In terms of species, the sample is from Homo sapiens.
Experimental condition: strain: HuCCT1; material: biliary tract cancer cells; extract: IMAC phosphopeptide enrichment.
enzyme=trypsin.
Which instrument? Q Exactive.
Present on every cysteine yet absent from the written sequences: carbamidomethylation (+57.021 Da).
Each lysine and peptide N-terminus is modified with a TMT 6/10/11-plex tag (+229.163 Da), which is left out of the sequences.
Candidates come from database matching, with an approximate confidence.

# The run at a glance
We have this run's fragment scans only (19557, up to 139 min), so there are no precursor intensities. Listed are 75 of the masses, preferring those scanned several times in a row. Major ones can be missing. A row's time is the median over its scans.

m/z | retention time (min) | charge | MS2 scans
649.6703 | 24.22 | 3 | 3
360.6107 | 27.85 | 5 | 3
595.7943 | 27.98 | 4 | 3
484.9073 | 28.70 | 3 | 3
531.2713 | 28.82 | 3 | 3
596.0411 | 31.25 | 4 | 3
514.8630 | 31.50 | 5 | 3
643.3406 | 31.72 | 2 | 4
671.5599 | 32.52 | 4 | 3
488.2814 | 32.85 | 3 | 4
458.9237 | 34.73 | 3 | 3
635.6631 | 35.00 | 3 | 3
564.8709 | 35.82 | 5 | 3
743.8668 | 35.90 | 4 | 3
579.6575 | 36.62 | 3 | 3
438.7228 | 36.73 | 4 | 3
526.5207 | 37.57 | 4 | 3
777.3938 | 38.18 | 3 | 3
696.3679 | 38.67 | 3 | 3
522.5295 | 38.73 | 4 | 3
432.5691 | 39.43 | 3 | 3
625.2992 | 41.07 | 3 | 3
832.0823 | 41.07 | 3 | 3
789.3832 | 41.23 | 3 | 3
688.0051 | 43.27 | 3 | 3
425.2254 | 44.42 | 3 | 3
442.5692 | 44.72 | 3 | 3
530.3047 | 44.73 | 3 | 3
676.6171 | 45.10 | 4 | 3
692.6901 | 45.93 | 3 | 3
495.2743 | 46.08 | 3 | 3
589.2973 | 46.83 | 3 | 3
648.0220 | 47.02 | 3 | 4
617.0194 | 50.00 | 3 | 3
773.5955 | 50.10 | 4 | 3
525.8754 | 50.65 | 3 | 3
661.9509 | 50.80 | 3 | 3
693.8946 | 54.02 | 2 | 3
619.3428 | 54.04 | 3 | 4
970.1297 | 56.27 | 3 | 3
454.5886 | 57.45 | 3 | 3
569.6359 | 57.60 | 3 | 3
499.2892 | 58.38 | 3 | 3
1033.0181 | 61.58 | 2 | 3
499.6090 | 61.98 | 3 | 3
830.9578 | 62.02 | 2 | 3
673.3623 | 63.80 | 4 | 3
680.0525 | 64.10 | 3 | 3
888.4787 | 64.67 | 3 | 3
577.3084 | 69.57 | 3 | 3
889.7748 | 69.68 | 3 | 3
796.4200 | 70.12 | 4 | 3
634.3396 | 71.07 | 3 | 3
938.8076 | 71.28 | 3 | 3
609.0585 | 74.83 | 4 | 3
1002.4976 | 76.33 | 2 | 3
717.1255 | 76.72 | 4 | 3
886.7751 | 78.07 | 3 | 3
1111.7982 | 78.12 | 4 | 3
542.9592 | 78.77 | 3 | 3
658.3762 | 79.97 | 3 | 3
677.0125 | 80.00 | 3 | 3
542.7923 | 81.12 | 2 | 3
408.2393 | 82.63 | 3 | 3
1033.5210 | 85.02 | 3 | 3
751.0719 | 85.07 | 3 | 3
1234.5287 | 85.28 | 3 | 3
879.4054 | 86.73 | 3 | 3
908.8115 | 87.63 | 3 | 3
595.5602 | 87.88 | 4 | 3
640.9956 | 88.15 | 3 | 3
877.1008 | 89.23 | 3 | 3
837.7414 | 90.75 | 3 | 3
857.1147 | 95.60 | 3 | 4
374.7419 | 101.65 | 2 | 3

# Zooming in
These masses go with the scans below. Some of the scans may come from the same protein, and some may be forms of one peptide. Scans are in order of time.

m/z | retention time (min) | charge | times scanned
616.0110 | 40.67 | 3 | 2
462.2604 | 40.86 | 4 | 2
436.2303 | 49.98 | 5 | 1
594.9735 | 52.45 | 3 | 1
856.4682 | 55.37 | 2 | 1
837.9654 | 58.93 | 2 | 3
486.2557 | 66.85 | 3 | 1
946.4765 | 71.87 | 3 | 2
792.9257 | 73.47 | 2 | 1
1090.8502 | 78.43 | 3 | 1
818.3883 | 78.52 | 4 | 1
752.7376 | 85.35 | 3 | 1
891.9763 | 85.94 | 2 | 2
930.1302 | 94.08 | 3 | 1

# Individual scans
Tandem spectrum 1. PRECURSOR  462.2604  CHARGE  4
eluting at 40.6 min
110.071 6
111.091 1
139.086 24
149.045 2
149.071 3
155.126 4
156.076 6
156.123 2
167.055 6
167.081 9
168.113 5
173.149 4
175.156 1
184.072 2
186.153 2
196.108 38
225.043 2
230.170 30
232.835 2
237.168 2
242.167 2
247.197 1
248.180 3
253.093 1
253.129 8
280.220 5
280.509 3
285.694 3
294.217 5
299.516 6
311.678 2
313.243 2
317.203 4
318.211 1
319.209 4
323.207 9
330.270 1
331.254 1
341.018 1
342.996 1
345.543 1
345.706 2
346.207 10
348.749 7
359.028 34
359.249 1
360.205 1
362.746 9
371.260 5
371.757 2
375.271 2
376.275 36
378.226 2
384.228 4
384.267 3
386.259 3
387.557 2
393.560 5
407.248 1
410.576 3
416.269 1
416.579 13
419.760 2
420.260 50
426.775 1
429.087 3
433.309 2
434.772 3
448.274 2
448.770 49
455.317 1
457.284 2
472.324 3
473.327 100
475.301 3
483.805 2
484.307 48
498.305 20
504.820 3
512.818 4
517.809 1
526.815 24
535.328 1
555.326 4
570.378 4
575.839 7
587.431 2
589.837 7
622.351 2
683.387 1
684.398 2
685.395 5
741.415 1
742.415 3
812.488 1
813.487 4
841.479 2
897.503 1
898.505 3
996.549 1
Potential peptides:
- KDHNVGS[Phospho]PPK (confidence 0.95)
What each peak is:
376.28 → y_1
473.33 → y_2
237.17 → y_2^2
570.38 → y_3
285.69 → y_3^2
587.43 → b_1
294.22 → b_1^2
420.26 → b_3^2
280.51 → b_3^3
526.82 → b_5^2
555.33 → b_6^2
359.25 → y_1-NH3
455.32 → y_2-H2O
517.81 → b_5-H2O^2
589.84 → b_7-H3PO4^2
110.07 → immonium H
230.17 → tag ion

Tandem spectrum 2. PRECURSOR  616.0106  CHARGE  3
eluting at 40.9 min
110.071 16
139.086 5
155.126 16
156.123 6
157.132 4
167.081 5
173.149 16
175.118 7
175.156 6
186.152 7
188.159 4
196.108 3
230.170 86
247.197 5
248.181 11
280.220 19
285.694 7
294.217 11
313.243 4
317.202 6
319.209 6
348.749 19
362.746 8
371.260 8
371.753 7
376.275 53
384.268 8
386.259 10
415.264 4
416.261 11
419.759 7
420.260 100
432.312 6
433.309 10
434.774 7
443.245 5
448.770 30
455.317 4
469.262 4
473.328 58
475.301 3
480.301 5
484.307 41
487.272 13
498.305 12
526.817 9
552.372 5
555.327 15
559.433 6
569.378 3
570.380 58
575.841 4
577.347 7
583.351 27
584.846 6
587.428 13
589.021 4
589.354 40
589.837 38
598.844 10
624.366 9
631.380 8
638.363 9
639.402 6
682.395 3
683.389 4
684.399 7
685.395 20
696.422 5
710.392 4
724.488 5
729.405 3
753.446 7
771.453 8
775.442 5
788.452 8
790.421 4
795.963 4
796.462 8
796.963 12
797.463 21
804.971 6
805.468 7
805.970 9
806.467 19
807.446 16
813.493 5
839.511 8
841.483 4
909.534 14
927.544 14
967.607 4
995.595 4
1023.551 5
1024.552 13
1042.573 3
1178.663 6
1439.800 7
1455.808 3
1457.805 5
Potential peptides:
- KHDNVGS[Phospho]PPK (confidence 0.70)
- KDHNVGS[Phospho]PPK (confidence 0.05)
- other (confidence 0.25)
Two adjacent residues could be the other way round.
What each peak is (top candidate):
376.28 → y_1
473.33 → y_2
570.38 → y_3
285.69 → y_3^2
587.43 → b_1
294.22 → b_1^2
724.49 → b_2
362.75 → b_2^2
839.51 → b_3
420.26 → b_3^2
526.82 → b_5^2
555.33 → b_6^2
455.32 → y_2-H2O
552.37 → y_3-H2O
639.40 → y_4-H3PO4
696.42 → y_5-H3PO4
909.53 → y_7-H3PO4
1024.55 → y_8-H3PO4
1178.66 → b_7-H3PO4
589.84 → b_7-H3PO4^2
638.36 → b_8-H3PO4^2
559.43 → a_1
583.35 → precursor-H3PO4^3
110.07 → immonium H
230.17 → tag ion

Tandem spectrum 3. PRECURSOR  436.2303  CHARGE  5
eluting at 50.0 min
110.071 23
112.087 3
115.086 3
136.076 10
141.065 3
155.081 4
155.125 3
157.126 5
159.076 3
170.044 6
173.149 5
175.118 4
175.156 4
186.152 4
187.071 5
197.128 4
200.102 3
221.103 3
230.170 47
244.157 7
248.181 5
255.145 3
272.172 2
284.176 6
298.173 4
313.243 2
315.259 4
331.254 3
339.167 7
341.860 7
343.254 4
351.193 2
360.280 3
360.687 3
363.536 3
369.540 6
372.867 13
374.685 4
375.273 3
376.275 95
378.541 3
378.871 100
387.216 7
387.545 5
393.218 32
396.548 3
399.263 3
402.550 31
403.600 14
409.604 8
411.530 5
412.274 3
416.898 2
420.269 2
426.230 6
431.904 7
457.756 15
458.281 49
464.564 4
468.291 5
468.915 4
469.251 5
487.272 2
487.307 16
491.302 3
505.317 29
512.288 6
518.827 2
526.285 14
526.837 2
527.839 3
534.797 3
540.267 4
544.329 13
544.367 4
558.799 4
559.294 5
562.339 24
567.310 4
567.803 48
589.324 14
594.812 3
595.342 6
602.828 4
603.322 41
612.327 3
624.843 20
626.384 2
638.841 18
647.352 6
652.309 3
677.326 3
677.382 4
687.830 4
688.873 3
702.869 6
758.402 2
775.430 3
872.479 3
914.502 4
Potential peptides:
- IDHYRHT[Phospho]AAQLGEK (confidence 0.99)
What each peak is:
376.28 → y_1
505.32 → y_2
562.34 → y_3
343.25 → b_1
458.28 → b_2
595.34 → b_3
298.17 → b_3^2
758.40 → b_4
914.50 → b_5
457.76 → b_5^2
526.29 → b_6^2
351.19 → b_6^3
411.53 → b_7^3
652.31 → b_8^2
687.83 → b_9^2
487.31 → y_2-H2O
244.16 → y_2-H2O^2
544.33 → y_3-H2O
567.80 → b_7-H3PO4^2
603.32 → b_8-H3PO4^2
638.84 → b_9-H3PO4^2
702.87 → b_10-H3PO4^2
315.26 → a_1
159.08 → internal GE-CO
187.07 → internal GE
200.10 → internal AQ
110.07 → immonium H
112.09 → immonium R-NH3
136.08 → immonium Y
230.17 → tag ion

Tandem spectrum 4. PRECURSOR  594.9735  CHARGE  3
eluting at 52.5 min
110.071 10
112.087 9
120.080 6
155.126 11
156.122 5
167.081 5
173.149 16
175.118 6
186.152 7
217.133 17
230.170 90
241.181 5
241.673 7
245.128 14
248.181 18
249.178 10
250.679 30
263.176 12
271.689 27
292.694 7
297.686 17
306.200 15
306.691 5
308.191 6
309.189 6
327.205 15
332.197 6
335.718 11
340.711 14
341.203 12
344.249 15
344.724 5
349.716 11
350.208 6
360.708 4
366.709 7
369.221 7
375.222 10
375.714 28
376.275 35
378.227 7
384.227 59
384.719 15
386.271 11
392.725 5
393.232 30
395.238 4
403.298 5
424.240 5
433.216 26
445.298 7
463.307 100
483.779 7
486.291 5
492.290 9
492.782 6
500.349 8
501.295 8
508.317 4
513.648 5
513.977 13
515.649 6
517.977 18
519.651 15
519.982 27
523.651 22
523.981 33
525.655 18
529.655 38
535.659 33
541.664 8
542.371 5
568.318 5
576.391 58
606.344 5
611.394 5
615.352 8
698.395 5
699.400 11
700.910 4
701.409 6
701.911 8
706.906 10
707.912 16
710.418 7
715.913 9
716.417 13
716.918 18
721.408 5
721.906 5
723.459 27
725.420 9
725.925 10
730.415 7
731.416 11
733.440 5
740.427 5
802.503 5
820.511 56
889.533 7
Potential peptides:
- RRS[Phospho]SS[Phospho]PFLSK (confidence 0.95)
- RRSS[Phospho]S[Phospho]PFLSK (confidence 0.05)
Too few site-determining ions to place the modification firmly.
What each peak is (top candidate):
376.28 → y_1
463.31 → y_2
576.39 → y_3
723.46 → y_4
820.51 → y_5
386.27 → b_1
542.37 → b_2
271.69 → b_2^2
445.30 → y_2-H2O
802.50 → y_5-H2O
889.53 → y_6-H3PO4
263.18 → b_2-NH3^2
611.39 → b_3-H3PO4
306.20 → b_3-H3PO4^2
349.72 → b_4-H3PO4^2
433.22 → b_5-H3PO4^2
112.09 → immonium R-NH3
120.08 → immonium F
230.17 → tag ion

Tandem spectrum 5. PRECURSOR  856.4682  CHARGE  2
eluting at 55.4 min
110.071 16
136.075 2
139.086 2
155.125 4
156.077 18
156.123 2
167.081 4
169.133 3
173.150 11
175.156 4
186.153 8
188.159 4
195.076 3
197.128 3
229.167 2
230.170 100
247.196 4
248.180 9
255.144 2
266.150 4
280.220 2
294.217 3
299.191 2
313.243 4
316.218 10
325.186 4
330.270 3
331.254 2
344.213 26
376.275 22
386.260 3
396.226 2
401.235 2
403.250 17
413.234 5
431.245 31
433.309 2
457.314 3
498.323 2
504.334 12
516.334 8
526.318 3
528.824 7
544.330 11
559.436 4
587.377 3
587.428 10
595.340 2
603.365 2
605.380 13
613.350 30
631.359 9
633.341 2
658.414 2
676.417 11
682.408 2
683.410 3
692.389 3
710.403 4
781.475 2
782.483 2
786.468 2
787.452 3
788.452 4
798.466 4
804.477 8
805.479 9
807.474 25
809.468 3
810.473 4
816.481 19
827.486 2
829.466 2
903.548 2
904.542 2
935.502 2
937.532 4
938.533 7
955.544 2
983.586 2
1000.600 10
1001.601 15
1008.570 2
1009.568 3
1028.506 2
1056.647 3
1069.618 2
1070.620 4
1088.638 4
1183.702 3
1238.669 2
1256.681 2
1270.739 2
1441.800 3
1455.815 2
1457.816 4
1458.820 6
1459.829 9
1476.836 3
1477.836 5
Potential peptides: unknown

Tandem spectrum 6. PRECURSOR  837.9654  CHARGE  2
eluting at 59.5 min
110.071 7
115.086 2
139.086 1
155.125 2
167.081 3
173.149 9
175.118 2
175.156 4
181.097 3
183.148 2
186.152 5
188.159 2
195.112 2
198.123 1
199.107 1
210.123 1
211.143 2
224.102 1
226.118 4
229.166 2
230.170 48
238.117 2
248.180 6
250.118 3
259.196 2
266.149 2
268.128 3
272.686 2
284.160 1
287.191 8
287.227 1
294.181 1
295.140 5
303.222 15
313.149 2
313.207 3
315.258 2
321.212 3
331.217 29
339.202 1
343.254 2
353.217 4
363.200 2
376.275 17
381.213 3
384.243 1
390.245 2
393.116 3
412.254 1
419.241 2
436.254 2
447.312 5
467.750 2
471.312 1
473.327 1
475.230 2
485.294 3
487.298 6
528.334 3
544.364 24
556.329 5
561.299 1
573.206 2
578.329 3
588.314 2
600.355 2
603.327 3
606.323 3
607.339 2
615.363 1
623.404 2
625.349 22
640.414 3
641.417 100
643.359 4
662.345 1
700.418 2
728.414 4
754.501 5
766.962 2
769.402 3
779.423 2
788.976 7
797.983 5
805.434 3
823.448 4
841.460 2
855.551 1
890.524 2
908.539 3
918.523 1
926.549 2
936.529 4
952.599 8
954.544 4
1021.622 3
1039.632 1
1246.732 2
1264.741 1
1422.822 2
Potential peptides:
- TPQS[Phospho]PTLPPAK (confidence 0.98)
What each peak is:
376.28 → y_1
447.31 → y_2
544.36 → y_3
641.42 → y_4
754.50 → y_5
855.55 → y_6
952.60 → y_7
331.22 → b_1
556.33 → b_3
623.40 → y_4-H2O
1021.62 → y_8-H3PO4
1246.73 → y_10-H3PO4
625.35 → b_4-H3PO4
823.45 → b_6-H3PO4
936.53 → b_7-H3PO4
303.22 → a_1
528.33 → a_3
788.98 → precursor-H3PO4^2
181.10 → internal PT-H2O
183.15 → internal LP-CO
195.11 → internal PP
198.12 → internal PQ-CO
199.11 → internal PT
211.14 → internal LP
226.12 → internal PQ
266.15 → internal PPA
393.12 → internal PQS[Phospho]
230.17 → tag ion

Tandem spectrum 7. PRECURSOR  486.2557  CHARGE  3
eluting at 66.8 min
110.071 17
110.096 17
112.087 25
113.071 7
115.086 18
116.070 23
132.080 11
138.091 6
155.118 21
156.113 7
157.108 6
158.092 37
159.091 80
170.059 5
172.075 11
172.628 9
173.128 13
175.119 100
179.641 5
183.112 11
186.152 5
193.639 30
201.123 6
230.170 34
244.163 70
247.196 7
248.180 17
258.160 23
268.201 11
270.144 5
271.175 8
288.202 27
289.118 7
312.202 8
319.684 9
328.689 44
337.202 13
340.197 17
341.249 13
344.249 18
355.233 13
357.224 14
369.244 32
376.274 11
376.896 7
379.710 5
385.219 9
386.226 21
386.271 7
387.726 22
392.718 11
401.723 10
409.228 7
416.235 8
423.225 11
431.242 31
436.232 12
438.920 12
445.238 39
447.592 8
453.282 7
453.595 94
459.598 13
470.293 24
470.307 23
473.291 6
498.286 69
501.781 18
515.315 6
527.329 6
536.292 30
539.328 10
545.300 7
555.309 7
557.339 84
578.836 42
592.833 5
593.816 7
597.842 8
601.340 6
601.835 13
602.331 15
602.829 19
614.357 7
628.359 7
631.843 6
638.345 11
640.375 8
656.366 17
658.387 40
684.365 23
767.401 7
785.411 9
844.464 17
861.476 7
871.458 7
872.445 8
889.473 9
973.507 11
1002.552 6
Potential peptides:
- RQM[Oxidation]EVIS[Phospho]LR (confidence 0.70)
- other (confidence 0.30)
What each peak is:
175.12 → y_1
288.20 → y_2
386.27 → b_1
193.64 → b_1^2
889.47 → b_5
445.24 → b_5^2
1002.55 → b_6
501.78 → b_6^2
157.11 → y_1-H2O
158.09 → y_1-NH3
271.18 → y_2-NH3
357.22 → y_3-H3PO4
470.31 → y_4-H3PO4
423.23 → y_7-H3PO4^2
973.51 → y_8-H3PO4
871.46 → b_5-H2O
872.45 → b_5-NH3
436.23 → b_5-H2O^2
536.29 → b_7-H3PO4^2
592.83 → b_8-H3PO4^2
861.48 → a_5
453.60 → precursor-H3PO4^3
112.09 → immonium R-NH3
230.17 → tag ion

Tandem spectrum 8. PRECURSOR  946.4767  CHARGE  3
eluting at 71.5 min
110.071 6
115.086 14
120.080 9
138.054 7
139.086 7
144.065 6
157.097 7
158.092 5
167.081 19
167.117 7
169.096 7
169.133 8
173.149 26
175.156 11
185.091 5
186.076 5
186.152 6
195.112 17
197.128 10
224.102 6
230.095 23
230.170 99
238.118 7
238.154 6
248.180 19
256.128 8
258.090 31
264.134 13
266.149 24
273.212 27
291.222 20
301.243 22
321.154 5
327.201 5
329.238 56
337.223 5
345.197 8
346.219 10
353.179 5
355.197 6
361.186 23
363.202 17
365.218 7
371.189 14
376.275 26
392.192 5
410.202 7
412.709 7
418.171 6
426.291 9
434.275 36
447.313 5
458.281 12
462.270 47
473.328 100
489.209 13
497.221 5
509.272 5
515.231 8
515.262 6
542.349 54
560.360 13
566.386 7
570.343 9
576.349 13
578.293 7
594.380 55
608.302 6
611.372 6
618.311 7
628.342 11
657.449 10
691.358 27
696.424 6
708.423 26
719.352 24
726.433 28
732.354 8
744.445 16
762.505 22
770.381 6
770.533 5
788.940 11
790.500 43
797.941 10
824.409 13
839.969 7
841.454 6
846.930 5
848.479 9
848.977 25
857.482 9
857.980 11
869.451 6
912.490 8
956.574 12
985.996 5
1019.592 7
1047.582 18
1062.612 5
Potential peptides:
- VPPAPVPCPPPS[Phospho]PGPSAVPS[Phospho]SPK (confidence 0.25)
- VPPAPVPCPPPS[Phospho]PGPSAVPSS[Phospho]PK (confidence 0.20)
- VPPAPVPCPPPSPGPS[Phospho]AVPS[Phospho]SPK (confidence 0.20)
- VPPAPVPCPPPSPGPS[Phospho]AVPSS[Phospho]PK (confidence 0.15)
- other (confidence 0.20)
Too few site-determining ions to place the modification firmly.
What each peak is (top candidate):
376.28 → y_1
473.33 → y_2
560.36 → y_3
824.41 → y_5
412.71 → y_5^2
618.31 → y_10^2
329.24 → b_1
426.29 → b_2
594.38 → b_4
790.50 → b_6
1047.58 → b_8
542.35 → y_3-H2O
726.43 → y_5-H3PO4
846.93 → y_15-H3PO4^2
301.24 → a_1
566.39 → a_4
762.51 → a_6
1019.59 → a_8
238.12 → internal PSA-H2O
256.13 → internal PSA
266.15 → internal PPA
355.20 → internal PSAV
363.20 → internal PPAP
365.22 → internal PAPV
410.20 → internal PGPSA
462.27 → internal PPAPV
509.27 → internal PGPSAV
230.17 → tag ion

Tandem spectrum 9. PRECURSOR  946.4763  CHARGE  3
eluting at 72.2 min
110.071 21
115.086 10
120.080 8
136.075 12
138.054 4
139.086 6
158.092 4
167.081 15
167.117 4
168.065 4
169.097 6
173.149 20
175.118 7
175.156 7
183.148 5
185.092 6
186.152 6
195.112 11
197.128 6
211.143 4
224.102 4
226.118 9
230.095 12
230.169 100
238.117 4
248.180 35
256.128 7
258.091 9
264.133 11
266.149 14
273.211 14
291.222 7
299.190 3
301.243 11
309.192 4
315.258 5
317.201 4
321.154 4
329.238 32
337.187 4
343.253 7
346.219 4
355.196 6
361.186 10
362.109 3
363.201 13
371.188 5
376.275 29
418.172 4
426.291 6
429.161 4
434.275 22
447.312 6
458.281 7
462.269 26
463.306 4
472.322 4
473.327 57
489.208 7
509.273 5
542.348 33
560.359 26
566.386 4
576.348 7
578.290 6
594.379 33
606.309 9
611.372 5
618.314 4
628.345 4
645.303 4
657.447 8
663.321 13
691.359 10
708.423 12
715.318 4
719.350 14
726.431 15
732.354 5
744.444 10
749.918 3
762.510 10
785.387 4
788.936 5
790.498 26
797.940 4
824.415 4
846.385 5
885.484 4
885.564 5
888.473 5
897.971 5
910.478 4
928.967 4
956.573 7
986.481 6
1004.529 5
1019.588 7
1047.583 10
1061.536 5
Potential peptides:
- VPPAPVPCPPPS[Phospho]PGPSAVPS[Phospho]SPK (confidence 0.30)
- VPPAPVPCPPPSPGPS[Phospho]AVPS[Phospho]SPK (confidence 0.20)
- VPPAPVPCPPPS[Phospho]PGPSAVPSS[Phospho]PK (confidence 0.15)
- VPPAPVPCPPPS[Phospho]PGPS[Phospho]AVPSSPK (confidence 0.15)
- other (confidence 0.20)
Too few site-determining ions to place the modification firmly.
What each peak is (top candidate):
376.28 → y_1
473.33 → y_2
560.36 → y_3
824.42 → y_5
618.31 → y_10^2
329.24 → b_1
426.29 → b_2
594.38 → b_4
790.50 → b_6
1047.58 → b_8
542.35 → y_3-H2O
726.43 → y_5-H3PO4
301.24 → a_1
566.39 → a_4
762.51 → a_6
1019.59 → a_8
238.12 → internal PSA-H2O
256.13 → internal PSA
266.15 → internal PPA
355.20 → internal PSAV
362.11 → internal PPS[Phospho]
363.20 → internal PPAP
462.27 → internal PPAPV
509.27 → internal PGPSAV
230.17 → tag ion

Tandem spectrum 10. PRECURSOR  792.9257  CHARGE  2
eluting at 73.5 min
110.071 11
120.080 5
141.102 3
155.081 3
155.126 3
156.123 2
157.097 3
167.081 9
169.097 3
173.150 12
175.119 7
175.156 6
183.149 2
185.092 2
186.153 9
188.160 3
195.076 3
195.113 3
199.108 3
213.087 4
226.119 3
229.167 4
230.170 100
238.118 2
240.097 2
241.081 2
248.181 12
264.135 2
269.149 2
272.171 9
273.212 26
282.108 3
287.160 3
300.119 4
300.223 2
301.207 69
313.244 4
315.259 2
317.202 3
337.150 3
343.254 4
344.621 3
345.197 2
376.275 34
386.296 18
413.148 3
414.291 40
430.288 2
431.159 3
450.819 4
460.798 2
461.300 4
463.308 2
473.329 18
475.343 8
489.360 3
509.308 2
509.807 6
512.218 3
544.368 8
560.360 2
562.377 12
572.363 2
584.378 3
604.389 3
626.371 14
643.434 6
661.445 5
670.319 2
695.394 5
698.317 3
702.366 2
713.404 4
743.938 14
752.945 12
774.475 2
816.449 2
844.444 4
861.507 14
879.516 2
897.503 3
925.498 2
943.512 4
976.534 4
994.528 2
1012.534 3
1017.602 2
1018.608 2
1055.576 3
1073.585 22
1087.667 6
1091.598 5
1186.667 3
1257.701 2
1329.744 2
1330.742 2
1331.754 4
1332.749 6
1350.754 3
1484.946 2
Potential peptides:
- ALPDSMVS[Phospho]VK (confidence 0.95)
What each peak is:
376.28 → y_1
475.34 → y_2
301.21 → b_1
414.29 → b_2
626.37 → b_4
713.40 → b_5
844.44 → b_6
943.51 → b_7
544.37 → y_3-H3PO4
643.43 → y_4-H3PO4
774.48 → y_5-H3PO4
861.51 → y_6-H3PO4
976.53 → y_7-H3PO4
1073.59 → y_8-H3PO4
1186.67 → y_9-H3PO4
695.39 → b_5-H2O
925.50 → b_7-H2O
1012.53 → b_8-H3PO4
273.21 → a_1
386.30 → a_2
816.45 → a_6
743.94 → precursor-H3PO4^2
185.09 → internal PD-CO
213.09 → internal PD
282.11 → internal PDS-H2O
300.12 → internal PDS
431.16 → internal PDSM
230.17 → tag ion

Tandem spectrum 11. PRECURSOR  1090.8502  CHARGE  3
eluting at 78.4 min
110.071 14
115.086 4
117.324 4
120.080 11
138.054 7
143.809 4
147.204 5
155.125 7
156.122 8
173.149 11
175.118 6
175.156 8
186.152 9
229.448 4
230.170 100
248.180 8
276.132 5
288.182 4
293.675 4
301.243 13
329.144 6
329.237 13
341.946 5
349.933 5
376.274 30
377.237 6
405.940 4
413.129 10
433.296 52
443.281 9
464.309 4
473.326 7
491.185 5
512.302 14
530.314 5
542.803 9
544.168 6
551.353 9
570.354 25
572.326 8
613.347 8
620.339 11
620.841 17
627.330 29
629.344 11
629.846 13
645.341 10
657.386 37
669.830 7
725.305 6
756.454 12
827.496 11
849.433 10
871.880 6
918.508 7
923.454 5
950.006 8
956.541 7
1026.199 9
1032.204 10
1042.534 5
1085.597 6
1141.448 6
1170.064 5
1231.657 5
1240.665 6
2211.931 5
Potential peptides:
- VNSN[Deamidated]GKES[Phospho]PGS[Phospho]SEFFQEAVSHGK (confidence 0.90)
What each peak is:
376.27 → y_1
433.30 → y_2
570.35 → y_3
657.39 → y_4
756.45 → y_5
827.50 → y_6
956.54 → y_7
542.80 → y_8^2
1231.66 → y_9
2211.93 → y_17
329.24 → b_1
443.28 → b_2
530.31 → b_3
645.34 → b_4
512.30 → b_3-H2O
627.33 → b_4-H2O
629.34 → b_8-H3PO4^2
669.83 → b_8-NH3^2
301.24 → a_1
276.13 → internal FQ
329.14 → internal QEA
110.07 → immonium H
120.08 → immonium F
230.17 → tag ion
629.85 → b_8-H3PO4^2 iso1

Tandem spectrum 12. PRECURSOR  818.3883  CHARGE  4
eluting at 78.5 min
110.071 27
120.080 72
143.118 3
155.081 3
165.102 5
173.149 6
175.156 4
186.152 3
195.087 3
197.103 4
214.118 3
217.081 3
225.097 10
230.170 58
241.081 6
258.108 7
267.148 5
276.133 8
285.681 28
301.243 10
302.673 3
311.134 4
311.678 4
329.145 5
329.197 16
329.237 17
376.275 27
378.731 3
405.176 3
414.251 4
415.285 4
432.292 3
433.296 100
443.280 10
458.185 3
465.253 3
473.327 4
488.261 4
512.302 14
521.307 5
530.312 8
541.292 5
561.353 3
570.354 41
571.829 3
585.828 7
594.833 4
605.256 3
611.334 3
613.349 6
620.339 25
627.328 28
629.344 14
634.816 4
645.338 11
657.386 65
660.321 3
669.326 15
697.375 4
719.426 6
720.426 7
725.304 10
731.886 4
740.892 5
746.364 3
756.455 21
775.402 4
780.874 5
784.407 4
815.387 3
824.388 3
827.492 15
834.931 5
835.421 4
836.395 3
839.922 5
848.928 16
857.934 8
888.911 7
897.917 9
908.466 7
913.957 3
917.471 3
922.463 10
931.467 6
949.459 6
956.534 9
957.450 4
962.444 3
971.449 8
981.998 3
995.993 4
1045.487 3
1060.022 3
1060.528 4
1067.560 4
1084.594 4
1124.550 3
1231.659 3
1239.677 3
Same neutral mass as scan 11, in a different charge state and at about the same time. A modification may sit on another residue here, which would move the fragments between the two sites. Recurring here: that scan's y_1, y_2, y_3, y_4, y_5, y_6, y_7 and y_9.
Potential peptides:
- VNS[Phospho]N[Deamidated]GKES[Phospho]PGSSEFFQEAVSHGK (confidence 0.90)
What each peak is:
376.28 → y_1
433.30 → y_2
570.35 → y_3
285.68 → y_3^2
657.39 → y_4
329.20 → y_4^2
756.46 → y_5
378.73 → y_5^2
827.49 → y_6
414.25 → y_6^2
956.53 → y_7
1084.59 → y_8
1231.66 → y_9
329.24 → b_1
443.28 → b_2
725.30 → b_4
634.82 → b_7^2
1067.56 → y_8-NH3
512.30 → b_3-H3PO4
627.33 → b_4-H3PO4
521.31 → b_6-H3PO4^2
585.83 → b_7-H3PO4^2
669.33 → b_8-H3PO4^2
746.36 → b_10-H3PO4^2
897.92 → b_13-H3PO4^2
971.45 → b_14-H3PO4^2
301.24 → a_1
415.29 → a_2
155.08 → internal PG
195.09 → internal HG
197.10 → internal SH-CO
217.08 → internal SE
225.10 → internal SH
258.11 → internal QE
276.13 → internal FQ
311.13 → internal QEA-H2O
329.15 → internal QEA
405.18 → internal FQE
458.19 → internal PGSSE
530.31 → internal N[Deamidated]GK
605.26 → internal PGSSEF
110.07 → immonium H
120.08 → immonium F
230.17 → tag ion

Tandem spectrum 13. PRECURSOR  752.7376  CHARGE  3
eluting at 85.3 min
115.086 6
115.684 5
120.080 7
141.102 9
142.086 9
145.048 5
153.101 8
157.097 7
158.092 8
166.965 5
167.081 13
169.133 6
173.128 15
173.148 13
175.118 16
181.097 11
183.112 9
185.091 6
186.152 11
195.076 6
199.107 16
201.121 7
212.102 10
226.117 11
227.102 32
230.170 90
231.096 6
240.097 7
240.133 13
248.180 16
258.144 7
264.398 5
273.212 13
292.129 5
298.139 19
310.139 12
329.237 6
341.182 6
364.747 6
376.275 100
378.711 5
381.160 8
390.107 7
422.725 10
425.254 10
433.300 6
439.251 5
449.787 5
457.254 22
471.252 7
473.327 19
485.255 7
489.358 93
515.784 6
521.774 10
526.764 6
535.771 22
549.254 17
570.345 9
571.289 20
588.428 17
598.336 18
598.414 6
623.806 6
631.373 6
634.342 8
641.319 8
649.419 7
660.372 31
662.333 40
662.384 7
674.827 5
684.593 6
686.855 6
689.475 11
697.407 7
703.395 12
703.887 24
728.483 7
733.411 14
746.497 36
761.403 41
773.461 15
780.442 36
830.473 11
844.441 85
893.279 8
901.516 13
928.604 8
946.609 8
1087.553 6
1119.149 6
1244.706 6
Potential peptides:
- DM[Oxidation]GLVT[Phospho]PEAASLGTVIK (confidence 0.99)
What each peak is:
376.28 → y_1
489.36 → y_2
588.43 → y_3
689.48 → y_4
746.50 → y_5
946.61 → y_7
549.25 → b_3
662.33 → b_4
761.40 → b_5
728.48 → y_5-H2O
364.75 → y_5-H2O^2
928.60 → y_7-H2O
485.26 → b_3-CH4SO
598.34 → b_4-CH4SO
697.41 → b_5-CH4SO
844.44 → b_6-H3PO4
634.34 → a_4
733.41 → a_5
240.13 → internal SLG-H2O
258.14 → internal SLG
298.14 → internal PEA
230.17 → tag ion

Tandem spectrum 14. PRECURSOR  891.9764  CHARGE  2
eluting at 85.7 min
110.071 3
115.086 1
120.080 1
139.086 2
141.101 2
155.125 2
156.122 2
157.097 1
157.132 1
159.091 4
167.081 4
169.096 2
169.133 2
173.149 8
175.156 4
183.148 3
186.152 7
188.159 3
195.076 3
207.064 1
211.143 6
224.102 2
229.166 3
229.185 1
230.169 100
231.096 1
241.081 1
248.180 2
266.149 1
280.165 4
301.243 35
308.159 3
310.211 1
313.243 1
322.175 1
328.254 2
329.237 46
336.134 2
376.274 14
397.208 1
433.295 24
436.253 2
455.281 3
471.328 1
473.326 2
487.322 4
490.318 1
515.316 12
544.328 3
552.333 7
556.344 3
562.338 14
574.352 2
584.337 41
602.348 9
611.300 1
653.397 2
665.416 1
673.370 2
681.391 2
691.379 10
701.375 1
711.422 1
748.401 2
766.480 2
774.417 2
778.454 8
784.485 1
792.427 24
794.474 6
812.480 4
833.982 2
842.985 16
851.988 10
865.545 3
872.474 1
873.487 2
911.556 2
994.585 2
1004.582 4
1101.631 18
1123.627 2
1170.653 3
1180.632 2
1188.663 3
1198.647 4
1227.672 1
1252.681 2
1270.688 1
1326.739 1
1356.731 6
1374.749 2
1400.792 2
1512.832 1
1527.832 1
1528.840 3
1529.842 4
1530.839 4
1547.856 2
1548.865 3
Potential peptides:
- VWS[Phospho]PLVTEEGK (confidence 0.99)
What each peak is:
376.27 → y_1
433.30 → y_2
562.34 → y_3
691.38 → y_4
792.43 → y_5
1004.58 → y_7
1101.63 → y_8
329.24 → b_1
515.32 → b_2
544.33 → y_3-H2O
673.37 → y_4-H2O
774.42 → y_5-H2O
873.49 → y_6-H2O
1170.65 → y_9-H3PO4
1356.73 → y_10-H3PO4
584.34 → b_3-H3PO4
681.39 → b_4-H3PO4
794.47 → b_5-H3PO4
994.59 → b_7-H3PO4
1123.63 → b_8-H3PO4
1252.68 → b_9-H3PO4
301.24 → a_1
487.32 → a_2
842.99 → precursor-H3PO4^2
183.15 → internal PL-CO
211.14 → internal PL
231.10 → internal TE
310.21 → internal PLV
159.09 → immonium W
230.17 → tag ion

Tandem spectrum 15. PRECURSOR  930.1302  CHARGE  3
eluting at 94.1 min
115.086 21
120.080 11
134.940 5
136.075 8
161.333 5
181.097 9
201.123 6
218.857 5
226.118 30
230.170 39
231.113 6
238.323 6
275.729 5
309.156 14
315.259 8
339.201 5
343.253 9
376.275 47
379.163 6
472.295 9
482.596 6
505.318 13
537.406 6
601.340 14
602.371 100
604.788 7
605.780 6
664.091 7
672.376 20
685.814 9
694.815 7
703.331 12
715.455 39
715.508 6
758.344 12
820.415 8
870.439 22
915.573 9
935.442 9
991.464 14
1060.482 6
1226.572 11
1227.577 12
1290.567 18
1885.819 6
Potential peptides:
- IEEAM[Oxidation]DGSET[Phospho]PQLFTVLPEK (confidence 0.75)
- IEEAM[Oxidation]DGS[Phospho]ETPQLFTVLPEK (confidence 0.25)
Too few site-determining ions to place the modification firmly.
What each peak is (top candidate):
376.28 → y_1
505.32 → y_2
602.37 → y_3
715.46 → y_4
915.57 → y_6
343.25 → b_1
472.30 → b_2
601.34 → b_3
672.38 → b_4
991.46 → b_7
870.44 → b_6-CH4SO
1060.48 → b_8-H2O
1290.57 → b_10-H3PO4
315.26 → a_1
201.12 → internal TV
226.12 → internal PQ
339.20 → internal PQL
120.08 → immonium F
230.17 → tag ion

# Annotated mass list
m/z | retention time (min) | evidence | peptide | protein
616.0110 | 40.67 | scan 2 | KHDNVGS[Phospho]PPK (uncertain) | -
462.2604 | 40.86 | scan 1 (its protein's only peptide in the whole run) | KDHNVGS[Phospho]PPK | BLTP3B (rests on one peptide)
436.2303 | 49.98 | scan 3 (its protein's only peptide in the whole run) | IDHYRHT[Phospho]AAQLGEK | SLC12A2 (rests on one peptide)
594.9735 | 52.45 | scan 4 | RRS[Phospho]SS[Phospho]PFLSK (site uncertain) | CDK12
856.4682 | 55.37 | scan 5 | no label | -
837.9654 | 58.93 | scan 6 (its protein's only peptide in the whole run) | TPQS[Phospho]PTLPPAK | CXADR (rests on one peptide)
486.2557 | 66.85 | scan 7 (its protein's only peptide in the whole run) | RQM[Oxidation]EVIS[Phospho]LR (uncertain) | DISC1, if the peptide is right (rests on one peptide)
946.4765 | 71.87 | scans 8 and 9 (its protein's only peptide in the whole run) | VPPAPVPCPPPS[Phospho]PGPSAVPS[Phospho]SPK (only a guess) | BAG3, if the peptide is right (rests on one peptide)
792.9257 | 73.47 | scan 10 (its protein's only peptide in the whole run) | ALPDSMVS[Phospho]VK | NBR1 (rests on one peptide)
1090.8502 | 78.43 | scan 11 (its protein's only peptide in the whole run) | VNSN[Deamidated]GKES[Phospho]PGS[Phospho]SEFFQEAVSHGK | MIER1 (rests on one peptide)
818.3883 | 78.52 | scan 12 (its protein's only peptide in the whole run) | VNS[Phospho]N[Deamidated]GKES[Phospho]PGSSEFFQEAVSHGK | MIER1 (rests on one peptide)
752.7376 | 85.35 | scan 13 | DM[Oxidation]GLVT[Phospho]PEAASLGTVIK | CDK12
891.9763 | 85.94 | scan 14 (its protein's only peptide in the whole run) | VWS[Phospho]PLVTEEGK | PDLIM1 (rests on one peptide)
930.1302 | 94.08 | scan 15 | IEEAM[Oxidation]DGSET[Phospho]PQLFTVLPEK (site uncertain) | SF3B2

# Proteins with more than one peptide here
- Scans 4 and 13: 2 peptides of Cyclin-dependent kinase 12 (CDK12, Q9NYV4). These scans cover residues 52-68 and 330-339 of its 1490 residues.